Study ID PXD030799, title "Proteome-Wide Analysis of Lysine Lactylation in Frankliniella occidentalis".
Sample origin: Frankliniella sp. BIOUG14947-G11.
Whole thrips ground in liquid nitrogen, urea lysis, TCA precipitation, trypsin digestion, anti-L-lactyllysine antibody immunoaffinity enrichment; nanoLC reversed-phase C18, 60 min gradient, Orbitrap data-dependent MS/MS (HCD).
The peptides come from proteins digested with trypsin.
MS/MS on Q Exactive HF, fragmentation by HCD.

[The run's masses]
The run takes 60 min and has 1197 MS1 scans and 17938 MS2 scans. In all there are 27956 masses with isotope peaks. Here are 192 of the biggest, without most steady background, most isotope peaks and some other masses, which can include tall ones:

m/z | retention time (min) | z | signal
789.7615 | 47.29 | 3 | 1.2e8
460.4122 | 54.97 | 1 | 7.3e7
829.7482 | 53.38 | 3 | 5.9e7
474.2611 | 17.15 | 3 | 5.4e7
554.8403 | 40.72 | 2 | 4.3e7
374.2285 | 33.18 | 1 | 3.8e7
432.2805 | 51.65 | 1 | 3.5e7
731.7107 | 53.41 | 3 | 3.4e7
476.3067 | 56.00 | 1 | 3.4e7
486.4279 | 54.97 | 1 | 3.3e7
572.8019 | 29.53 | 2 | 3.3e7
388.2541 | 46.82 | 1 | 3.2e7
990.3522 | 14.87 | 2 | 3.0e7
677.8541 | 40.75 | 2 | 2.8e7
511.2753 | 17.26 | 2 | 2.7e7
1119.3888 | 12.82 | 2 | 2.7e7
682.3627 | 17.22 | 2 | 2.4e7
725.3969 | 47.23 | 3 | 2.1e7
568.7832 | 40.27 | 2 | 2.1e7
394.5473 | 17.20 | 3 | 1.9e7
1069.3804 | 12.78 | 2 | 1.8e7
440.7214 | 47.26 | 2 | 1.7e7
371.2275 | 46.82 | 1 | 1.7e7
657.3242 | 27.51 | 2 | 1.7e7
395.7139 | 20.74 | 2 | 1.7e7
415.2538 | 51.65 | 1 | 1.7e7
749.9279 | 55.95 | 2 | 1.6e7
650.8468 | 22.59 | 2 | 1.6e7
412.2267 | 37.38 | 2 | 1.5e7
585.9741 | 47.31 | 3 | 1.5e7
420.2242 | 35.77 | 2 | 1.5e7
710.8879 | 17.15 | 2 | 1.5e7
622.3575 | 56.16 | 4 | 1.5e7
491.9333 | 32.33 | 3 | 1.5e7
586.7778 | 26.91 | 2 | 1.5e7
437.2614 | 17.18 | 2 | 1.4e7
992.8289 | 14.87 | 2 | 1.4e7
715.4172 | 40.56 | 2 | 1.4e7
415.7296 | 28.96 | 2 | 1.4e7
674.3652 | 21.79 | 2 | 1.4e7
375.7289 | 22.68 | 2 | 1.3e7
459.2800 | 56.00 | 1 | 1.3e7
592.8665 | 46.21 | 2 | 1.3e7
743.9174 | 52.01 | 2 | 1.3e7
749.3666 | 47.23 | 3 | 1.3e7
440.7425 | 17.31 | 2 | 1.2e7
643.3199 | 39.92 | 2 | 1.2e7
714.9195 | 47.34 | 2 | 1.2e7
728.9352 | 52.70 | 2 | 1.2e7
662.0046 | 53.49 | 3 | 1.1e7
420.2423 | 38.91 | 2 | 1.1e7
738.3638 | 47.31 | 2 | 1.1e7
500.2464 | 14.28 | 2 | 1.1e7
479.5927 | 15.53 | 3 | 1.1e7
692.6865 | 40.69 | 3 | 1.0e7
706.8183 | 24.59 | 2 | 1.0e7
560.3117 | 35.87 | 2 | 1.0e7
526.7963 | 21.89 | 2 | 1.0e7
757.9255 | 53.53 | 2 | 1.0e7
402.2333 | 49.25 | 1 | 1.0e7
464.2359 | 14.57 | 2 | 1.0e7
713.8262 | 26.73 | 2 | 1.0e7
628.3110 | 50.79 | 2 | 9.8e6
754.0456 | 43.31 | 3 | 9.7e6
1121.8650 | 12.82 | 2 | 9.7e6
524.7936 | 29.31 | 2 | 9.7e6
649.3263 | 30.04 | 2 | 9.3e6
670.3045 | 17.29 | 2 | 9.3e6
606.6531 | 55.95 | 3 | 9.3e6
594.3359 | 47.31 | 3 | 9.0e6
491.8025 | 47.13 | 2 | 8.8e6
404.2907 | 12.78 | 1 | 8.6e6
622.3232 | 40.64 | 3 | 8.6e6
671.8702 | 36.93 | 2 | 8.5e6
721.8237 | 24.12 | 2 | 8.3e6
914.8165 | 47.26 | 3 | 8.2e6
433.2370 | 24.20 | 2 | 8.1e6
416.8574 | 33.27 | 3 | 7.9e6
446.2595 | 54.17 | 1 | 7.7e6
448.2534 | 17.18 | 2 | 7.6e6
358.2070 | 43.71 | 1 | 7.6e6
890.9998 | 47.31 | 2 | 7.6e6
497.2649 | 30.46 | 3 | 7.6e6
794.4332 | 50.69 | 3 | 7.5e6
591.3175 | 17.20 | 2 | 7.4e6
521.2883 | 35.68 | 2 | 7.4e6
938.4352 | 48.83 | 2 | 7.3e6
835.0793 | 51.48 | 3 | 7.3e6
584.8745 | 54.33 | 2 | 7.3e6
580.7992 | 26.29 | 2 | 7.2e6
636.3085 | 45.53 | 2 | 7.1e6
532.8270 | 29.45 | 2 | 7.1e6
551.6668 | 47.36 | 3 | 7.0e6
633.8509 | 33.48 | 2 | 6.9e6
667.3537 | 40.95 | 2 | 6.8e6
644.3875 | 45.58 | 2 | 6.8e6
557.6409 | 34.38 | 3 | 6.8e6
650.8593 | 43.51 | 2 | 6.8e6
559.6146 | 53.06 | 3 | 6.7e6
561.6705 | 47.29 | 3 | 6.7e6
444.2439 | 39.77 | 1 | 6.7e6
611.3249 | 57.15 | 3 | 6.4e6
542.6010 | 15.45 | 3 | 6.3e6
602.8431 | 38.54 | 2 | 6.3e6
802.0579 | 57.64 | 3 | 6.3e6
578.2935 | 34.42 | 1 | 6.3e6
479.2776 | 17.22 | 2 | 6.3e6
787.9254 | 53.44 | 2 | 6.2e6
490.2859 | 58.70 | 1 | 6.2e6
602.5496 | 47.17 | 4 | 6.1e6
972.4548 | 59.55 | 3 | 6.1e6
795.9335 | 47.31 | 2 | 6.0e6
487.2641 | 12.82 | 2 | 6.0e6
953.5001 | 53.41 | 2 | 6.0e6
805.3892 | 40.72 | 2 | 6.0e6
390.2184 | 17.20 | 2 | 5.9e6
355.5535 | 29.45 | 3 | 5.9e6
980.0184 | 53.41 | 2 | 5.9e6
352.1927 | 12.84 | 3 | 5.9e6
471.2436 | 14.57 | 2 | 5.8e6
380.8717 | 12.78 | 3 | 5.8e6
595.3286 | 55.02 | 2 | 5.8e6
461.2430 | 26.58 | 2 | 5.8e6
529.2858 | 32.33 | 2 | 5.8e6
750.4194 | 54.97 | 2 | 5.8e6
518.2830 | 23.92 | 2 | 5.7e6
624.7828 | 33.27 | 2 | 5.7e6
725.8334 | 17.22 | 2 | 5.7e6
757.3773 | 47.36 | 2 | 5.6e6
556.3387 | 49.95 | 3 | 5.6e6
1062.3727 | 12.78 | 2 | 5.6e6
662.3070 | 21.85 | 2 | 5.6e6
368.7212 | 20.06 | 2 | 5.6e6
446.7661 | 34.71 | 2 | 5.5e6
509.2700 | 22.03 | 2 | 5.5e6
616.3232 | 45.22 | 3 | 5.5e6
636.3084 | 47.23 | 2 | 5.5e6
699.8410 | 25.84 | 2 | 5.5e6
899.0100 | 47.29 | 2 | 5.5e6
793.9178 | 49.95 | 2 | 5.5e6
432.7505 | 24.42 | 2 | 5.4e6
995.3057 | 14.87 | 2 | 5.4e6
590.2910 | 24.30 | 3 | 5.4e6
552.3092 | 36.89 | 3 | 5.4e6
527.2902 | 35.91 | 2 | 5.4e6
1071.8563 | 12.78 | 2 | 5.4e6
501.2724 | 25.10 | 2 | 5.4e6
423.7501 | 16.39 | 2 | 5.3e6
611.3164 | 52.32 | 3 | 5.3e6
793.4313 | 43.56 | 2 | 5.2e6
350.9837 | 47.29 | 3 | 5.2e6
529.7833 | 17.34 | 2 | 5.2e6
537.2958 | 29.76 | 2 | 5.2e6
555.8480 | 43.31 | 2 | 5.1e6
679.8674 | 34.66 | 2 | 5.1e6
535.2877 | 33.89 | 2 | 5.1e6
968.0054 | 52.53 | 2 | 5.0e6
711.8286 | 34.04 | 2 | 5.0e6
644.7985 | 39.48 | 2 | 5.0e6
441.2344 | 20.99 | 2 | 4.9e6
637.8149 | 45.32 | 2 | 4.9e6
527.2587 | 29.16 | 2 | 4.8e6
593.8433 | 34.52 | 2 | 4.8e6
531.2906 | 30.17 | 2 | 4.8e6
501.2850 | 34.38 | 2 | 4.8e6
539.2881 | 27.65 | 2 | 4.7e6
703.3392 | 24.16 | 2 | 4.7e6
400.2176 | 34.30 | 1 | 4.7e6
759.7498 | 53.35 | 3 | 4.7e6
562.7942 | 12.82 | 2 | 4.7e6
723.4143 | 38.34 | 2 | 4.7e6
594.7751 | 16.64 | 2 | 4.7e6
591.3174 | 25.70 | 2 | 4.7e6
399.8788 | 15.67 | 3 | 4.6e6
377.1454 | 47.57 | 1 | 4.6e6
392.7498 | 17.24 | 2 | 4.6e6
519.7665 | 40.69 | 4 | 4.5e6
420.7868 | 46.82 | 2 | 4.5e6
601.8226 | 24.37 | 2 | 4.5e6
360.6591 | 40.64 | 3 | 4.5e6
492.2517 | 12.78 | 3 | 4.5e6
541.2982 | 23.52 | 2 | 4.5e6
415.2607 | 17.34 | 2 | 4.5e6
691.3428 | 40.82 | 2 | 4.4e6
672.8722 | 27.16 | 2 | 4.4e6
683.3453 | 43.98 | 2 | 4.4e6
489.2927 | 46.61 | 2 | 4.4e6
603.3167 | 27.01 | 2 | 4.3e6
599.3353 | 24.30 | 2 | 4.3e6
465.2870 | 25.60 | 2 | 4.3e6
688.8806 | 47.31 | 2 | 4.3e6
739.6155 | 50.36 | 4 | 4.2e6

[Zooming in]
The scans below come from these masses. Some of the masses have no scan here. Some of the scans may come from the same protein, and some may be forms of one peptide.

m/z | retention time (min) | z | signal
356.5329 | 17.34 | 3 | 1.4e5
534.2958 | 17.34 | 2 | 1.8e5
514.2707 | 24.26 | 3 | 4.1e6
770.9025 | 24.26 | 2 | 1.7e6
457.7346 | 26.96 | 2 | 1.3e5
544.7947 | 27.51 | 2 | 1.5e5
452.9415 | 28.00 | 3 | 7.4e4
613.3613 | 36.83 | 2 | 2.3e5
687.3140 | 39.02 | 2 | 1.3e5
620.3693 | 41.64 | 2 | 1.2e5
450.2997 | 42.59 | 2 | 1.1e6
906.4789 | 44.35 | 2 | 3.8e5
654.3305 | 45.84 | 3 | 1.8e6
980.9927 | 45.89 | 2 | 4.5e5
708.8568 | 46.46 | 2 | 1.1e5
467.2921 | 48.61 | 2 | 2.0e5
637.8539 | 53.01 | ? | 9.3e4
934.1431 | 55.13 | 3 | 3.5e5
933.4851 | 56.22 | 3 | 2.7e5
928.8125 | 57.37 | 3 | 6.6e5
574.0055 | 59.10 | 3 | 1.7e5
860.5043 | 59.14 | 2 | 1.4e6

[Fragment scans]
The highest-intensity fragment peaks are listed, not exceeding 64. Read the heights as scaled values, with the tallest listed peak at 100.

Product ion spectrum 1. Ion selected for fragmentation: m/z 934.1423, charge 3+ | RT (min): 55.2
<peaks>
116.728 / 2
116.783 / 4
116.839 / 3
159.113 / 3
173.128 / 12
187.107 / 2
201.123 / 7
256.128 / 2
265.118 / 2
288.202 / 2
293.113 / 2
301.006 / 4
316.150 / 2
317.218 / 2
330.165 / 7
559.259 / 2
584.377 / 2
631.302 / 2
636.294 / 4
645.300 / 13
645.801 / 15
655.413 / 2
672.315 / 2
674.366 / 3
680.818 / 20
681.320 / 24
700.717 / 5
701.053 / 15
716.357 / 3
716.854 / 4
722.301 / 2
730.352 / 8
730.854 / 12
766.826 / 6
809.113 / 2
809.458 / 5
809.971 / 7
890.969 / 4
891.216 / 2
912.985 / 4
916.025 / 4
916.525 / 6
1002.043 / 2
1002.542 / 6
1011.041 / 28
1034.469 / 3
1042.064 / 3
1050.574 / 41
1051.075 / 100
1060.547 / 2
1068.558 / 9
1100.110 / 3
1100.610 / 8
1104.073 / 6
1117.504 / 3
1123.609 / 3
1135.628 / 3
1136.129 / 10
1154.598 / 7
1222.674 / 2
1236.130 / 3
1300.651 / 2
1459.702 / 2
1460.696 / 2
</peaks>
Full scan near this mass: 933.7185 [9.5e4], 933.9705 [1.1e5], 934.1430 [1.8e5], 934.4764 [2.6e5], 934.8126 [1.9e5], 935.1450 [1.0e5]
Fragment matches: {"y3^2": 159.113, "a2": 173.128, "b2": 201.123, "y3": 317.218, "b3": 330.165, "y6": 584.377, "y7": 655.413}
Peptide: TVEYTADPVN[Deamidated]GFNAVVHK[hydroxyisobutyryl]DAPAVAVK with an M+1 precursor
Match confidence: speculative, 25%
Not ruled out: TVEYTADPVNGFN[Deamidated]AVVHK[hydroxyisobutyryl]DAPAVAVK with an M+1 precursor [speculative, 5%]

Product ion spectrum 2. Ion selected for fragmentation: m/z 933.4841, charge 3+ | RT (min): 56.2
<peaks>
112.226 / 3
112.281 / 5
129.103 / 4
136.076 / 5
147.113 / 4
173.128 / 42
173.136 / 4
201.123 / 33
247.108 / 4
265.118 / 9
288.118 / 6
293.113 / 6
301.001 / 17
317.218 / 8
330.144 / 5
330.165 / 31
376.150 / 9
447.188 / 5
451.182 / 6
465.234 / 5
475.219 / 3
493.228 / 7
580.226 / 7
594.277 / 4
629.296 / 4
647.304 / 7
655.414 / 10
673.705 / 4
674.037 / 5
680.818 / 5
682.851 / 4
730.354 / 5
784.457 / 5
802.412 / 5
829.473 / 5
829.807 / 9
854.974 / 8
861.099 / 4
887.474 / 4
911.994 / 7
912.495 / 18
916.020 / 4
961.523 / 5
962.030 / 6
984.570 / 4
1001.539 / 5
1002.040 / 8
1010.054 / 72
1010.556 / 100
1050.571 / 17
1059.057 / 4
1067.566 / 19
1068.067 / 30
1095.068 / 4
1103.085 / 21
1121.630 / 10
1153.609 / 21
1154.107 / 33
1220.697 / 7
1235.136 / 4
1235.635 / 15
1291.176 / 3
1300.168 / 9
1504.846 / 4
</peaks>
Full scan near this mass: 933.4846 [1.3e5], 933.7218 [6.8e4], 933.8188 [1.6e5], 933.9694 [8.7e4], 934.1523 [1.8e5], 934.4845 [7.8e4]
Fragment matches: {"y1-18": 129.103, "immonium Y": 136.076, "y1": 147.113, "a2": 173.128, "b2": 201.123, "YT-18 internal": 247.108, "YT internal": 265.118, "TAD internal": 288.118, "EY internal": 293.113, "y3": 317.218, "b3": 330.165, "YTAD internal": 451.182, "a4": 465.234, "b4-18": 475.219, "b4": 493.228, "b5": 594.277, "b6-18": 647.304, "y7": 655.414, "y8": 784.457, "y16^2": 854.974, "y17^2": 911.994, "y18^2": 961.523, "y18^2 13C": 962.030, "y9": 984.570, "y19-17^2": 1001.539, "y19-17^2 13C": 1002.040, "y19^2": 1010.054, "y19^2 13C": 1010.556, "y20-17^2": 1059.057, "y20^2": 1067.566, "y20^2 13C": 1068.067, "y21^2": 1103.085, "y10": 1121.630, "y22^2": 1153.609, "y22^2 13C": 1154.107, "y11": 1220.697, "y23^2": 1235.136, "y14": 1504.846}
Peptide: TVEYTADPVNGFNAVVHK[Lactyl]EPAAVAVK
Match confidence: good, 90%
Not ruled out: none

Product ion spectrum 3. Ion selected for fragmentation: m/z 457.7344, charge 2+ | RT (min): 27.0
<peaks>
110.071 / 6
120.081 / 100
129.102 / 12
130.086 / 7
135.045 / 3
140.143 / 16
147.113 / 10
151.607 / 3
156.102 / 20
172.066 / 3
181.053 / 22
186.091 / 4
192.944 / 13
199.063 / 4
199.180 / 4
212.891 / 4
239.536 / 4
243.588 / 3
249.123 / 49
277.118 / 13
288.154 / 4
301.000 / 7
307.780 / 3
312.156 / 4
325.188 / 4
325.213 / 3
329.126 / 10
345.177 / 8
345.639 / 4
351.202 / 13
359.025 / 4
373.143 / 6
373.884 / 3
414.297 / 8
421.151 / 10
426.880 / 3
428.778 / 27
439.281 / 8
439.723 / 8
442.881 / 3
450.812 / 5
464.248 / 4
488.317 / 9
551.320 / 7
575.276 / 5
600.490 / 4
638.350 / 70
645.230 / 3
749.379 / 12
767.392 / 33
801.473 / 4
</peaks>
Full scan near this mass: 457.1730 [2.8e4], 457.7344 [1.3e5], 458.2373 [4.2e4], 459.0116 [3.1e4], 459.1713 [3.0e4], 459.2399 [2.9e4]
Fragment matches: {"immonium F": 120.081, "y1-18": 129.102, "y1-17": 130.086, "y1": 147.113, "a2": 249.123, "b2": 277.118, "SK[Lactyl] internal": 288.154, "SK[Lactyl]G internal": 345.177, "y3": 351.202, "y4": 551.320, "y5": 638.350, "y6-18": 749.379, "y6": 767.392}
Peptide: FESK[Lactyl]GFK
Match confidence: good, 90%
Not ruled out: none

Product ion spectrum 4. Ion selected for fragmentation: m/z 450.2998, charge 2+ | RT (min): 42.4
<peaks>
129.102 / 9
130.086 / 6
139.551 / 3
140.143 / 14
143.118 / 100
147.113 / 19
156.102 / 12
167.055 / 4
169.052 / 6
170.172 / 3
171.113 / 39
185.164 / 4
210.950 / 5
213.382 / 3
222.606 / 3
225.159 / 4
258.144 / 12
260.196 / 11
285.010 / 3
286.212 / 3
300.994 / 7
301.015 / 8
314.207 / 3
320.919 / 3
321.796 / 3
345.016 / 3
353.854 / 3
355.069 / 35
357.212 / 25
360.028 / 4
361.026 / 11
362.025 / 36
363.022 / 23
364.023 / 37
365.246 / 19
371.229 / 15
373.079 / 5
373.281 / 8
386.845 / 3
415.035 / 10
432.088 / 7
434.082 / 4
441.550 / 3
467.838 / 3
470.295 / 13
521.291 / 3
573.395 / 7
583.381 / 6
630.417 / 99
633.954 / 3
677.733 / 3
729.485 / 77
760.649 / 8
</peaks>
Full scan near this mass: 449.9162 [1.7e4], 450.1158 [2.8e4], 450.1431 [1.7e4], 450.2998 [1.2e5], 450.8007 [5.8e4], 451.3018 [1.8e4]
Fragment matches: {"y1-18": 129.102, "y1-17": 130.086, "a2": 143.118, "y1": 147.113, "b2": 171.113, "GK[Lactyl] internal": 258.144, "y2": 260.196, "K[Lactyl]I-28 internal": 286.212, "K[Lactyl]I internal": 314.207, "VGK[Lactyl] internal": 357.212, "y6^2": 365.246, "GK[Lactyl]I internal": 371.229, "y3": 373.281, "LVGK[Lactyl] internal": 470.295, "y4": 573.395, "y5": 630.417, "y6": 729.485}
Peptide: GLVGK[Lactyl]IIK
Match confidence: good, 90%
Not ruled out: none

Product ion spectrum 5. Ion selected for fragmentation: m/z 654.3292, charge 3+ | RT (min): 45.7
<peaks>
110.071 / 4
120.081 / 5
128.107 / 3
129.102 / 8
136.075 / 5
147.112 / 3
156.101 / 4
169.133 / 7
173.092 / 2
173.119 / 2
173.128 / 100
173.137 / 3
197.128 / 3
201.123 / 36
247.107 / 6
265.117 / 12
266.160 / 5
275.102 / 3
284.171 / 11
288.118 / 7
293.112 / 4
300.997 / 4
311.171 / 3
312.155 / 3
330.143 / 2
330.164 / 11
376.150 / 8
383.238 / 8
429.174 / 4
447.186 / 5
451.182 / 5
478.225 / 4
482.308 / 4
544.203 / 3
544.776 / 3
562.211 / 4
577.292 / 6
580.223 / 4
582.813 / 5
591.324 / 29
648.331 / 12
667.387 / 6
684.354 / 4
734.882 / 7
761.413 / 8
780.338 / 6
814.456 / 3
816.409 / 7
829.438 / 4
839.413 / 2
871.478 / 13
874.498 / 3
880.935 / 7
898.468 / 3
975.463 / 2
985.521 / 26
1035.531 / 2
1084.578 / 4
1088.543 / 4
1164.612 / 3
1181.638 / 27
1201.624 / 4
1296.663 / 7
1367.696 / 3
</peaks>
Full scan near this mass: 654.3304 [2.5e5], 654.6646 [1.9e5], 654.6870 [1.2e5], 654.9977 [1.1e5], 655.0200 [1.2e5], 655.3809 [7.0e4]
Compared with scan 2, the neutral mass is about 837.46 Da lighter. Shared peaks include scan 2's b2, b3 and y1. Shifted by that mass, divided by the ion's charge: that scan's y10 to 284.171 (y2 here), y11 to 383.238 (y3 here), y14 to 667.387 (y6 here), y19^2 to 591.324 (y11^2 here), y21^2 to 684.354 (y13^2 here).
Fragment matches: {"immonium H": 110.071, "immonium F": 120.081, "y1-18": 129.102, "immonium Y": 136.075, "y1": 147.112, "PV-28 internal": 169.133, "TA internal": 173.092, "a2": 173.128, "PV internal": 197.128, "b2": 201.123, "YT-18 internal": 247.107, "YT internal": 265.117, "y2-18": 266.160, "EY-18 internal": 275.102, "y2": 284.171, "TAD internal": 288.118, "EY internal": 293.112, "PVN internal": 311.171, "b3-18": 312.155, "b3": 330.164, "y3": 383.238, "YTAD internal": 451.182, "y4": 482.308, "y11-17^2": 582.813, "y11^2": 591.324, "parent-18^3": 648.331, "y6": 667.387, "y13^2": 684.354, "y14^2": 734.882, "b7": 780.338, "y7": 814.456, "y15^2": 816.409, "y8": 871.478, "y16^2": 880.935, "y9": 985.521, "y10": 1084.578, "y11-17": 1164.612, "y11": 1181.638, "y12": 1296.663, "y13": 1367.696}
Peptide: TVEYTADPVNGFNAVVHK
Match confidence: firm, 99%
Not ruled out: none

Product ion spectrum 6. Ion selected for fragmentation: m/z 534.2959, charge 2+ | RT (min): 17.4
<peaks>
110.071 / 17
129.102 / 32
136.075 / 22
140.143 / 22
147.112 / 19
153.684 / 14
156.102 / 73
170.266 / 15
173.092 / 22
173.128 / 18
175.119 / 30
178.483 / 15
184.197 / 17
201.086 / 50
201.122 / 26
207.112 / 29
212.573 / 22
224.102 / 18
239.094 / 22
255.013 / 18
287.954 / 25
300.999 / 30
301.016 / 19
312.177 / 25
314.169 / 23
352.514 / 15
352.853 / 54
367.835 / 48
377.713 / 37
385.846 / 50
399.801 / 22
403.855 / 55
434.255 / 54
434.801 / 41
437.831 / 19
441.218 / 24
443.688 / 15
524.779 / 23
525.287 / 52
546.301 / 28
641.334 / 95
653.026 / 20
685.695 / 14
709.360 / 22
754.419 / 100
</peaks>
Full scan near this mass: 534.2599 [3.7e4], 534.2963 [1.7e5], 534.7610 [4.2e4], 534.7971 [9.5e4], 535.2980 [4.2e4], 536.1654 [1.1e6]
Fragment matches: {"immonium H": 110.071, "a2": 173.092, "y1": 175.119, "b2": 201.086, "y2": 312.177, "b3": 314.169, "y5^2": 377.713, "y6^2": 434.255, "y3": 441.218, "parent-18^2": 525.287, "y4": 641.334, "y5": 754.419}
Peptide: EAILK[Lactyl]EHR
Match confidence: good, 90%
Not ruled out: none

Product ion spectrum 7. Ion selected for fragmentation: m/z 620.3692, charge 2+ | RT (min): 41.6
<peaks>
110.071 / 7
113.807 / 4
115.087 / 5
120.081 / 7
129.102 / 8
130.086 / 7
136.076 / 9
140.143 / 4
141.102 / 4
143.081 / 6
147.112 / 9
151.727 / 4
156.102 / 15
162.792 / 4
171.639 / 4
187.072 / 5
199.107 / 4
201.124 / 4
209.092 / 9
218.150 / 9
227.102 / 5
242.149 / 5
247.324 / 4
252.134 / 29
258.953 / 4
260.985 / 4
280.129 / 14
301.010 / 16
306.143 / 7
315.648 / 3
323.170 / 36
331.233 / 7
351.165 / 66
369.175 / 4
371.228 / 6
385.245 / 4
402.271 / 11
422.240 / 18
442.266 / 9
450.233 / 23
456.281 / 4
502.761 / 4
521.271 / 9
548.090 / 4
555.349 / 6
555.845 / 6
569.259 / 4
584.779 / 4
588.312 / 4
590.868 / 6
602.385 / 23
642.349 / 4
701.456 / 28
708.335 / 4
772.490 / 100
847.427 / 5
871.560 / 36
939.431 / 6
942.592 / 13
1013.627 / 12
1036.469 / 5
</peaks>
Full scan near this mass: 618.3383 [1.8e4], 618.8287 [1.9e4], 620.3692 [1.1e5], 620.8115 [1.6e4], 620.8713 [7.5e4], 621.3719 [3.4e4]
Fragment matches: {"AA-28 internal": 115.087, "y1-18": 129.102, "y1-17": 130.086, "AA internal": 143.081, "y1": 147.112, "a2": 199.107, "y2-17": 201.124, "b2-18": 209.092, "y2": 218.150, "b2": 227.102, "AAV internal": 242.149, "b3-18": 280.129, "b4-18": 351.165, "b4": 369.175, "y4-17": 371.228, "AVK[hydroxyisobutyryl] internal": 385.245, "b5-18": 450.233, "AVK[hydroxyisobutyryl]A internal": 456.281, "b6-18": 521.271, "y11^2": 555.845, "y5": 602.385, "y6": 701.456, "y7": 772.490, "y8": 871.560, "y9": 942.592, "y10": 1013.627}
Peptide: EPAAVAVK[hydroxyisobutyryl]AVAK
Match confidence: good, 90%
Not ruled out: none

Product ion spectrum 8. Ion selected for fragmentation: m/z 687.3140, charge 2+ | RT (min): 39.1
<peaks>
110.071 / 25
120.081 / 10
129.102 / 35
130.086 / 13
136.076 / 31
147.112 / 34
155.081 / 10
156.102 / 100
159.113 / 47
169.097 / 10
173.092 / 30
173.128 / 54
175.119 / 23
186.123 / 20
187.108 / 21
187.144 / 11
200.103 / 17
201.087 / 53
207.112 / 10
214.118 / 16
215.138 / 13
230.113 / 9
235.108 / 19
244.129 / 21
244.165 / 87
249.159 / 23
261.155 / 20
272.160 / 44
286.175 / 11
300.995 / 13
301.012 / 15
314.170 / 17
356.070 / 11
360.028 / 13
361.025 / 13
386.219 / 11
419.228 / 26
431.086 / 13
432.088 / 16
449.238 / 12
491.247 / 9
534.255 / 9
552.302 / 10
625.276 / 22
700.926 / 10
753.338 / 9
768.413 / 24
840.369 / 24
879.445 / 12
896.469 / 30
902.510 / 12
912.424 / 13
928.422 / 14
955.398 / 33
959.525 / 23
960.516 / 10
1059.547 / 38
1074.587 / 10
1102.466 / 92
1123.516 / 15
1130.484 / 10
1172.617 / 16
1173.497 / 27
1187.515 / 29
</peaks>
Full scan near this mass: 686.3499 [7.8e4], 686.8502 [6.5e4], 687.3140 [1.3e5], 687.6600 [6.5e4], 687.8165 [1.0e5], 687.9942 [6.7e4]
Fragment matches: {"immonium F": 120.081, "y1-18": 129.102, "y1-17": 130.086, "y1": 147.112, "a1": 173.128, "y2-17": 244.129, "a2": 244.165, "y2": 261.155, "b2": 272.160, "b3": 419.228, "y4": 491.247, "b4": 534.255, "y6": 753.338, "y7": 840.369, "y8": 955.398, "y9": 1102.466, "y10": 1173.497}
Peptide: K[Lactyl]AFDSFDTENK
Match confidence: good, 90%
Not ruled out: none

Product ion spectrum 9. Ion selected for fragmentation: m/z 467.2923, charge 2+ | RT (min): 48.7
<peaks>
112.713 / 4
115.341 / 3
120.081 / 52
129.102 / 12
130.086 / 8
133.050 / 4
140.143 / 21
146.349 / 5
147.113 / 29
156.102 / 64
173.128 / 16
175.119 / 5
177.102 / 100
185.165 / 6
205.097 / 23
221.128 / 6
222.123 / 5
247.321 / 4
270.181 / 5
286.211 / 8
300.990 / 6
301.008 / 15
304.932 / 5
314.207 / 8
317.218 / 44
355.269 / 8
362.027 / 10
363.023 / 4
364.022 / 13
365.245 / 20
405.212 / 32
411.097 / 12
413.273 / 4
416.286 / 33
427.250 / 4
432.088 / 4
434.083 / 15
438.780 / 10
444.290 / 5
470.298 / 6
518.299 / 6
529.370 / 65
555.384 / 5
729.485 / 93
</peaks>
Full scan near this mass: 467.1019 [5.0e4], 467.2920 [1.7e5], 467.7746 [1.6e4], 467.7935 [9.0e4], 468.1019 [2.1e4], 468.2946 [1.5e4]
Fragment matches: {"immonium F": 120.081, "y1-18": 129.102, "y1-17": 130.086, "y1": 147.113, "a2": 177.102, "b2": 205.097, "LVG internal": 270.181, "K[Lactyl]L-28 internal": 286.211, "K[Lactyl]L internal": 314.207, "y3": 317.218, "y6^2": 365.245, "b3": 405.212, "K[Lactyl]LV internal": 413.273, "y4": 416.286, "y7^2": 438.780, "K[Lactyl]LVG internal": 470.298, "b4": 518.299, "y5": 529.370, "y6": 729.485}
Peptide: GFK[Lactyl]LVGLK
Match confidence: good, 90%
Not ruled out: none

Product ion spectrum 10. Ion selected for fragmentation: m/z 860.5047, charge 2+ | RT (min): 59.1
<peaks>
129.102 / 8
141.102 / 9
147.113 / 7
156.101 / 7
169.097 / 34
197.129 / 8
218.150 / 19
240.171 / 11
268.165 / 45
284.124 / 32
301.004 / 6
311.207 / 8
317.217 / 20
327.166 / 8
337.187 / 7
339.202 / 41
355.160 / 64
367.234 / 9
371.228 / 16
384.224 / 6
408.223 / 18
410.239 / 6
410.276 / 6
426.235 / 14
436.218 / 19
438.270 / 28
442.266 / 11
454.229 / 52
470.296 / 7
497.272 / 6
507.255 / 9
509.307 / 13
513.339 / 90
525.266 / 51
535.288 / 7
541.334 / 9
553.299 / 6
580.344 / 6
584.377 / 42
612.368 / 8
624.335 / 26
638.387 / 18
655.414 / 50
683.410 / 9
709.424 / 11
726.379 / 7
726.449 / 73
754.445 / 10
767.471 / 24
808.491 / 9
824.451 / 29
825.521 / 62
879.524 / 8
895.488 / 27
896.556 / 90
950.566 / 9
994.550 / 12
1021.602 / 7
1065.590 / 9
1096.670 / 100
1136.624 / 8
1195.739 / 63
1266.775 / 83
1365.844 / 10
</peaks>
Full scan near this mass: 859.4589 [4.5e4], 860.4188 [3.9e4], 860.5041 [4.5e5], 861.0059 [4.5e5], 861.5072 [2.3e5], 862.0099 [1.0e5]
Fragment matches: {"y1-18": 129.102, "AP-28 internal": 141.102, "y1": 147.113, "AP internal": 169.097, "PV internal": 197.129, "y2": 218.150, "PAV internal": 268.165, "b3": 284.124, "y3": 317.217, "a4": 327.166, "APAV internal": 339.202, "b4": 355.160, "APVV internal": 367.234, "AVK[Lactyl] internal": 371.228, "a5": 426.235, "b5-18": 436.218, "PAVAV internal": 438.270, "AVK[Lactyl]A internal": 442.266, "b5": 454.229, "VAVK[Lactyl] internal": 470.296, "a6": 497.272, "b6-18": 507.255, "y5": 513.339, "b6": 525.266, "y6": 584.377, "b7": 624.335, "y7-17": 638.387, "y7": 655.414, "y8-17": 709.424, "y8": 726.449, "y16^2": 767.471, "y9-17": 808.491, "b8": 824.451, "y9": 825.521, "y10-17": 879.524, "b9": 895.488, "y10": 896.556, "b10": 994.550, "b11": 1065.590, "y11": 1096.670, "b12": 1136.624, "y12": 1195.739, "y13": 1266.775, "y14": 1365.844}
Peptide: DAPAVAVK[Lactyl]AVAAAPVVAK
Match confidence: good, 90%
Not ruled out: none

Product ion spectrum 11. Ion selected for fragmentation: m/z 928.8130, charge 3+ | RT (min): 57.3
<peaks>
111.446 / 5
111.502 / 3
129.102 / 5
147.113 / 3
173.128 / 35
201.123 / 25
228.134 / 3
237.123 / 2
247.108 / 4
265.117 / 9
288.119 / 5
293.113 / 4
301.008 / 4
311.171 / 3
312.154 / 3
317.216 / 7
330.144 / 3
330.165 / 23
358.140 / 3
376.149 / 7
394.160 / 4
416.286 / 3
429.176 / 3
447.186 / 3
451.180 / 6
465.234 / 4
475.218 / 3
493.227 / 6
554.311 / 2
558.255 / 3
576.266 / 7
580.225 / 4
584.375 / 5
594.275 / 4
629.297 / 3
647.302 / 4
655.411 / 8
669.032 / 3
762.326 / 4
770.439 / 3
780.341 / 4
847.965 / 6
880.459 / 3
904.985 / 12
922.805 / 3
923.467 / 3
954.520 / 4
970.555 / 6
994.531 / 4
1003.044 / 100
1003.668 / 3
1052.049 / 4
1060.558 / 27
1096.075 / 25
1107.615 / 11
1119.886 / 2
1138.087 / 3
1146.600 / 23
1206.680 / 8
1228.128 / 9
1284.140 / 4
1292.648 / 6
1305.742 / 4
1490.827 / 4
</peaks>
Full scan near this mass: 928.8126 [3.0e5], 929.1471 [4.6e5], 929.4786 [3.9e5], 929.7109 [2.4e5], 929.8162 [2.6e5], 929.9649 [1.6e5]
Relative to scan 5, this peptide measures about 823.45 Da heavier. Recurring here: scan 5's b2, b3, b7 and y1. Shifted by that mass, divided by the ion's charge: scan 5's y2 to 1107.615 (y10 here), y3 to 1206.680 (y11 here), y4 to 1305.742 (y12 here), y6 to 1490.827 (y14 here), y11^2 to 1003.044 (y19^2 here).
Fragment matches: {"y1-18": 129.102, "y1": 147.113, "a2": 173.128, "b2": 201.123, "YT-28 internal": 237.123, "YT-18 internal": 247.108, "YT internal": 265.117, "TAD internal": 288.119, "EY internal": 293.113, "PVN internal": 311.171, "b3-18": 312.154, "y3": 317.216, "b3": 330.165, "EYT-18 internal": 376.149, "EYT internal": 394.160, "y4": 416.286, "YTAD internal": 451.180, "a4": 465.234, "b4-18": 475.218, "b4": 493.227, "y10^2": 554.311, "b5-18": 576.266, "y6": 584.375, "b5": 594.275, "b6-18": 647.302, "y7": 655.411, "b7-18": 762.326, "y8": 770.439, "b7": 780.341, "y16^2": 847.965, "y17^2": 904.985, "parent-18^3": 922.805, "y18^2": 954.520, "y9": 970.555, "y19-17^2": 994.531, "y19^2": 1003.044, "y20-17^2": 1052.049, "y20^2": 1060.558, "y21^2": 1096.075, "y10": 1107.615, "y22-17^2": 1138.087, "y22^2": 1146.600, "y11": 1206.680, "y23^2": 1228.128, "y24-17^2": 1284.140, "y24^2": 1292.648, "y12": 1305.742, "y14": 1490.827}
Peptide: TVEYTADPVNGFNAVVHK[Lactyl]DAPAVAVK
Match confidence: good, 90%
Not ruled out: none

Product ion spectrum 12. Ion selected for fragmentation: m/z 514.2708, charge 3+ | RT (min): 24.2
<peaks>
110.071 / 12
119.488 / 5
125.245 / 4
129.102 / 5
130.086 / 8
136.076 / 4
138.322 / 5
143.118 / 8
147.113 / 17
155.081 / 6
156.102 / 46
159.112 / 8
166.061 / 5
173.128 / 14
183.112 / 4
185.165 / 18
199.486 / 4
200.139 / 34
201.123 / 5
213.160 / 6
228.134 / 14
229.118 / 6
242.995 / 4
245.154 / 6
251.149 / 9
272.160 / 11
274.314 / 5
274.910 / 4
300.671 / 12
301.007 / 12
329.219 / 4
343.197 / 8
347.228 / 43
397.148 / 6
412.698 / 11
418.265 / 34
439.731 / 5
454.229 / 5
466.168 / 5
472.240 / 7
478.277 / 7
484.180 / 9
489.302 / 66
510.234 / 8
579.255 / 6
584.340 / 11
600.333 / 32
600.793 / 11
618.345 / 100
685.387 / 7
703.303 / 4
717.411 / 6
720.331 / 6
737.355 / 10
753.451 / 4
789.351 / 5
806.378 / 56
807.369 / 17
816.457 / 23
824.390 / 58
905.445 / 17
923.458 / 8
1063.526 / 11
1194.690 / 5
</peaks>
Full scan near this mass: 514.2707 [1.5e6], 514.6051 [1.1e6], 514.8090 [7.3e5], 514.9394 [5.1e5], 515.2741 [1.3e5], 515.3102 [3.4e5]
Fragment matches: {"immonium H": 110.071, "y1-18": 129.102, "y1-17": 130.086, "y1": 147.113, "a2": 200.139, "y3-17^2": 201.123, "b2": 228.134, "VE internal": 229.118, "y4^2": 245.154, "IH internal": 251.149, "AK[Lactyl] internal": 272.160, "y5-18^2": 300.671, "y2-18": 329.219, "AAK[Lactyl] internal": 343.197, "y2": 347.228, "HGSD internal": 397.148, "b8^2": 412.698, "y3": 418.265, "EAAK[Lactyl] internal": 472.240, "b4": 478.277, "y4": 489.302, "y5-18": 600.333, "y11^2": 600.793, "y5": 618.345, "y6": 717.411, "b7-17": 720.331, "b7": 737.355, "b8-18": 806.378, "b8-17": 807.369, "b8": 824.390, "b9-18": 905.445, "b9": 923.458, "y10": 1063.526}
Peptide: NIIHGSDSVEAAK[Lactyl]K
Match confidence: good, 90%
Not ruled out: none

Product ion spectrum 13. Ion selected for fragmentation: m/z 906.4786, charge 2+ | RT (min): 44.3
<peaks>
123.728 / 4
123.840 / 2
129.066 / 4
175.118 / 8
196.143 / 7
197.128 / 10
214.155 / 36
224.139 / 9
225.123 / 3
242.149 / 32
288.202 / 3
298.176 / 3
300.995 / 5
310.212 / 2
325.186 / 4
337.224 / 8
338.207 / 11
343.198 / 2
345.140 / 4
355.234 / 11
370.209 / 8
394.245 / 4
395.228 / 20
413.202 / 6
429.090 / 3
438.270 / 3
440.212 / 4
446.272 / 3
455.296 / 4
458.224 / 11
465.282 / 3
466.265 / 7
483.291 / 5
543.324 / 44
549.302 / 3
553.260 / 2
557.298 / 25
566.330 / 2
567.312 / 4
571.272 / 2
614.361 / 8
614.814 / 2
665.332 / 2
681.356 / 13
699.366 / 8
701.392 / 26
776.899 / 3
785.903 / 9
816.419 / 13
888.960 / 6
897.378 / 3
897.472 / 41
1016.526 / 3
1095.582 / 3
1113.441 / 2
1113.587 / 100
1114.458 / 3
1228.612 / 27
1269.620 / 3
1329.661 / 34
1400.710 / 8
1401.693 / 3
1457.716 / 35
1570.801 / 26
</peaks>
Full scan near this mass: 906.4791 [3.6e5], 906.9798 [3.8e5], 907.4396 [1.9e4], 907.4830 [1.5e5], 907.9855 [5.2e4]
Fragment matches: {"GA internal": 129.066, "y1": 175.118, "a2": 214.155, "b2-18": 224.139, "b2-17": 225.123, "b2": 242.149, "y2": 288.202, "PK[Lactyl] internal": 298.176, "b3-18": 337.224, "b3-17": 338.207, "LGAT internal": 343.198, "GATD internal": 345.140, "b3": 355.234, "b4-18": 394.245, "b4-17": 395.228, "DPK[Lactyl] internal": 413.202, "y4": 446.272, "a5": 455.296, "b5-18": 465.282, "b5-17": 466.265, "b5": 483.291, "y5": 543.324, "y10^2": 557.298, "b6-18": 566.330, "b6-17": 567.312, "PK[Lactyl]DSA internal": 571.272, "y6": 614.361, "y11^2": 614.814, "y12^2": 665.332, "b7-18": 681.356, "b7": 699.366, "y7": 701.392, "y15-18^2": 776.899, "y15^2": 785.903, "y8": 816.419, "parent-18^2": 897.472, "y9": 1016.526, "y10-18": 1095.582, "y10": 1113.587, "y11": 1228.612, "b12": 1269.620, "y12": 1329.661, "y13": 1400.710, "y14": 1457.716, "y15": 1570.801}
Peptide: QILGATDPK[Lactyl]DSAPGTIR
Match confidence: good, 90%
Not ruled out: none

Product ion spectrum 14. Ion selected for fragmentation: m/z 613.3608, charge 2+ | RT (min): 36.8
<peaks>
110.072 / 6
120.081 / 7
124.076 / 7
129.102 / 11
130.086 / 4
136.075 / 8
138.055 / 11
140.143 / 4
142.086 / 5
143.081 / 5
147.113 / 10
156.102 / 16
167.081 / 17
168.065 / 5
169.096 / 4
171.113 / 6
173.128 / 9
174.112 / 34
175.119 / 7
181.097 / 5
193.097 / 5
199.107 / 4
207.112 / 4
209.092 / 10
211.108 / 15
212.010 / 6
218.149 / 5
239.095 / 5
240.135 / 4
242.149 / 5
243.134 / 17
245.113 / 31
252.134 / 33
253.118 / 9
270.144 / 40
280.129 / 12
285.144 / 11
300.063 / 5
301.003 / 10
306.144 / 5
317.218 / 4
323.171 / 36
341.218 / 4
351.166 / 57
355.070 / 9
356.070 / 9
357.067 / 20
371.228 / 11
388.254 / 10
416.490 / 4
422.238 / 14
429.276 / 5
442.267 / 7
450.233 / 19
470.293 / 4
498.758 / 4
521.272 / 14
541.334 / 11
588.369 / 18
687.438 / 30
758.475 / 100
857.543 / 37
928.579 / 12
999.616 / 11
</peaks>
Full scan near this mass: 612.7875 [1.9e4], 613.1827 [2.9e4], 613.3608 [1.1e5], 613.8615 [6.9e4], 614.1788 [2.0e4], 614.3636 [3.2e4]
Against scan 7, this peptide measures about 14.02 Da lighter. Shared peaks include scan 7's y1 and y2. Shifted by that mass: scan 7's y5 to 588.369, y6 to 687.438, y7 to 758.475, y8 to 857.543, y9 to 928.579.
Fragment matches: {"y1-18": 129.102, "y1-17": 130.086, "AA internal": 143.081, "y1": 147.113, "PA internal": 169.096, "AV internal": 171.113, "a2": 199.107, "b2-18": 209.092, "y2": 218.149, "PAA internal": 240.135, "AAV internal": 242.149, "a3": 270.144, "b3-18": 280.129, "y3": 317.218, "AVAV internal": 341.218, "b4-18": 351.166, "y4-17": 371.228, "y4": 388.254, "y8^2": 429.276, "AVK[Lactyl]A internal": 442.267, "b5-18": 450.233, "VAVK[Lactyl] internal": 470.293, "b6-18": 521.272, "y5": 588.369, "y6": 687.438, "y7": 758.475, "y8": 857.543, "y9": 928.579, "y10": 999.616}
Peptide: EPAAVAVK[Lactyl]AVAK
Match confidence: good, 90%
Not ruled out: none

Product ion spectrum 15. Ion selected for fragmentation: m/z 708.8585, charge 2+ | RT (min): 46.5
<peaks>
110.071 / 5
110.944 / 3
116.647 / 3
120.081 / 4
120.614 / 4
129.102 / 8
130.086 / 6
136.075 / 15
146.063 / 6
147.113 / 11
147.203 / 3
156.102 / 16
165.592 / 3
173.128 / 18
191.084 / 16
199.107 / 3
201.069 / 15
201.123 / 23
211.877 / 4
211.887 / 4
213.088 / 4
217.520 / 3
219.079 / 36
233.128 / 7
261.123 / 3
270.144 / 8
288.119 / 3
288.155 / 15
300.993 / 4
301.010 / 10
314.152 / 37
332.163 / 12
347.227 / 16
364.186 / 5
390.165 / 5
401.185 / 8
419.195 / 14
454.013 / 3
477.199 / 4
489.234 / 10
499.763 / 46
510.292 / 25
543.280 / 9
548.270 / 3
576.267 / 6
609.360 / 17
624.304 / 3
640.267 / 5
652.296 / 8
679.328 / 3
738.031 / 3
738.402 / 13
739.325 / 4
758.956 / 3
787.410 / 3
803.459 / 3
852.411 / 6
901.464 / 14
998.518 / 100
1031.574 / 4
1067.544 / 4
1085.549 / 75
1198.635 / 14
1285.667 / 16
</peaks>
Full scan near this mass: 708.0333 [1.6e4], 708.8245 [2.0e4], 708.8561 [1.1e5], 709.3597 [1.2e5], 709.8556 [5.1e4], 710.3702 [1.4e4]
Fragment matches: {"y1-18": 129.102, "y1-17": 130.086, "immonium Y": 136.075, "y1": 147.113, "SI-28 internal": 173.128, "a2": 191.084, "b2-18": 201.069, "SI internal": 201.123, "b2": 219.079, "PY-28 internal": 233.128, "PY internal": 261.123, "SIS-18 internal": 270.144, "SIS internal": 288.155, "b3-18": 314.152, "b3": 332.163, "y2": 347.227, "YK[Lactyl] internal": 364.186, "PYE internal": 390.165, "b4-18": 401.185, "b4": 419.195, "SPYE internal": 477.199, "PYEV internal": 489.234, "y7^2": 499.763, "y3": 510.292, "y8^2": 543.280, "y4": 609.360, "PYEVY internal": 652.296, "y5": 738.402, "PYEVYK[Lactyl] internal": 852.411, "y6": 901.464, "y7": 998.518, "y8-18": 1067.544, "y8": 1085.549, "y9": 1198.635, "y10": 1285.667}
Peptide: MSISPYEVYK[Lactyl]K
Match confidence: good, 90%
Not ruled out: none

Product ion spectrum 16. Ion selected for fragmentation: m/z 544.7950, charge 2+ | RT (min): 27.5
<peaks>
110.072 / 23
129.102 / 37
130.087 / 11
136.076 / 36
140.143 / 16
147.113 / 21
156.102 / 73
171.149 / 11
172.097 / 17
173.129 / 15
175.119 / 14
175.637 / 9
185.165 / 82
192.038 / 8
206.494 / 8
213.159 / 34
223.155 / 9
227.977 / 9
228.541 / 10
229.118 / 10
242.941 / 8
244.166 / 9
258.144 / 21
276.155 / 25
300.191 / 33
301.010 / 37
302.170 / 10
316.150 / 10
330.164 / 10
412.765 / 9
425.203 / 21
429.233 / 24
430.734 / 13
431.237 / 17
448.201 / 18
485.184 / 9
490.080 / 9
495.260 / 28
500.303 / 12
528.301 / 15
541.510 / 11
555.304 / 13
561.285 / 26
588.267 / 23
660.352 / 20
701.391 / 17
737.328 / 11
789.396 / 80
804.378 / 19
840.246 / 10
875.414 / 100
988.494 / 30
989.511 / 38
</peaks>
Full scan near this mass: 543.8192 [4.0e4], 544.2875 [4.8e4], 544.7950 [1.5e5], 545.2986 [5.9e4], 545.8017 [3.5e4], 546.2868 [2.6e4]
Fragment matches: {"y1-18": 129.102, "y1-17": 130.087, "y1": 147.113, "y2-18": 258.144, "y2": 276.155, "b2": 300.191, "b3": 429.233, "y4": 448.201, "y8^2": 495.260, "a4": 500.303, "b4": 528.301, "y5": 561.285, "y6": 660.352, "y7": 789.396, "y8": 989.511}
Peptide: VK[Lactyl]EVLGDEK
Match confidence: good, 90%
Not ruled out: none

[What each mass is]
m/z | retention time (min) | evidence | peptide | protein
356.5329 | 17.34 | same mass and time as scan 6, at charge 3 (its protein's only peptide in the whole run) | EAILK[Lactyl]EHR | V-type proton ATPase subunit H (A0A6J1TNY5) (rests on one peptide)
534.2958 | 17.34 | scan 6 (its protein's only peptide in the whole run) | EAILK[Lactyl]EHR | V-type proton ATPase subunit H (A0A6J1TNY5) (rests on one peptide)
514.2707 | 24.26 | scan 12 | NIIHGSDSVEAAK[Lactyl]K | Nucleoside diphosphate kinase (A0A6J1S7C4)
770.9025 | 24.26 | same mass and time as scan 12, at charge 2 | NIIHGSDSVEAAK[Lactyl]K | Nucleoside diphosphate kinase (A0A6J1S7C4)
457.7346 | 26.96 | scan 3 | FESK[Lactyl]GFK | Nucleoside diphosphate kinase (A0A6J1S7C4)
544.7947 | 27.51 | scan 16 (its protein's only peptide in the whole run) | VK[Lactyl]EVLGDEK | Dihydropteridine reductase (A0A6J1T2S2) (rests on one peptide)
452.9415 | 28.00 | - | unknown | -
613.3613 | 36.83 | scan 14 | EPAAVAVK[Lactyl]AVAK | a variant or close relative of Cuticle protein (A0AAE1LP62)
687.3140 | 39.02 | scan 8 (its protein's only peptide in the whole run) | K[Lactyl]AFDSFDTENK | Troponin C, isoallergen Bla g 6.0101-like isoform X1 (A0A9C6WYT9) (rests on one peptide)
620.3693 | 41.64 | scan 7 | EPAAVAVK[hydroxyisobutyryl]AVAK | a variant or close relative of Cuticle protein (A0AAE1LP62)
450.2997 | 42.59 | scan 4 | GLVGK[Lactyl]IIK | Nucleoside diphosphate kinase (A0A6J1S7C4)
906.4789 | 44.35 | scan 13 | QILGATDPK[Lactyl]DSAPGTIR | Nucleoside diphosphate kinase (A0A6J1S7C4)
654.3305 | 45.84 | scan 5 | TVEYTADPVNGFNAVVHK | Cuticle protein (A0AAE1LP62)
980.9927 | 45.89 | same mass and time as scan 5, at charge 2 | TVEYTADPVNGFNAVVHK | Cuticle protein (A0AAE1LP62)
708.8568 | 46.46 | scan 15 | MSISPYEVYK[Lactyl]K | D-arabitol-phosphate dehydrogenase (A0A6J1SWI7)
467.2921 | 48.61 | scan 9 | GFK[Lactyl]LVGLK | Nucleoside diphosphate kinase (A0A6J1S7C4)
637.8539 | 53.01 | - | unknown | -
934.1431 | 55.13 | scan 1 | TVEYTADPVN[Deamidated]GFNAVVHK[hydroxyisobutyryl]DAPAVAVK with an M+1 precursor (only a guess) | Cuticle protein (A0AAE1LP62), if the peptide is right
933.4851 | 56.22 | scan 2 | TVEYTADPVNGFNAVVHK[Lactyl]EPAAVAVK | a variant or close relative of Cuticle protein (A0AAE1LP62)
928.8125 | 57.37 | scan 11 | TVEYTADPVNGFNAVVHK[Lactyl]DAPAVAVK | Cuticle protein (A0AAE1LP62)
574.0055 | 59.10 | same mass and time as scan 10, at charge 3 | DAPAVAVK[Lactyl]AVAAAPVVAK | Cuticle protein (A0AAE1LP62)
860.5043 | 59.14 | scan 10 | DAPAVAVK[Lactyl]AVAAAPVVAK | Cuticle protein (A0AAE1LP62)

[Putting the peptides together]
- Scans 2, 5, 7, 10, 11 and 14: 5 peptides of Cuticle protein (KUF71_015219, A0AAE1LP62, Frankliniella fusca) or of its close relatives. Scan 1 may belong here too.
- Scans 3, 4, 9, 12 and 13: 5 peptides of Nucleoside diphosphate kinase (LOC113205484, A0A6J1S7C4, Frankliniella occidentalis). These scans cover residues 20-27, 29-40, 90-106 and 116-129 of its 153 residues.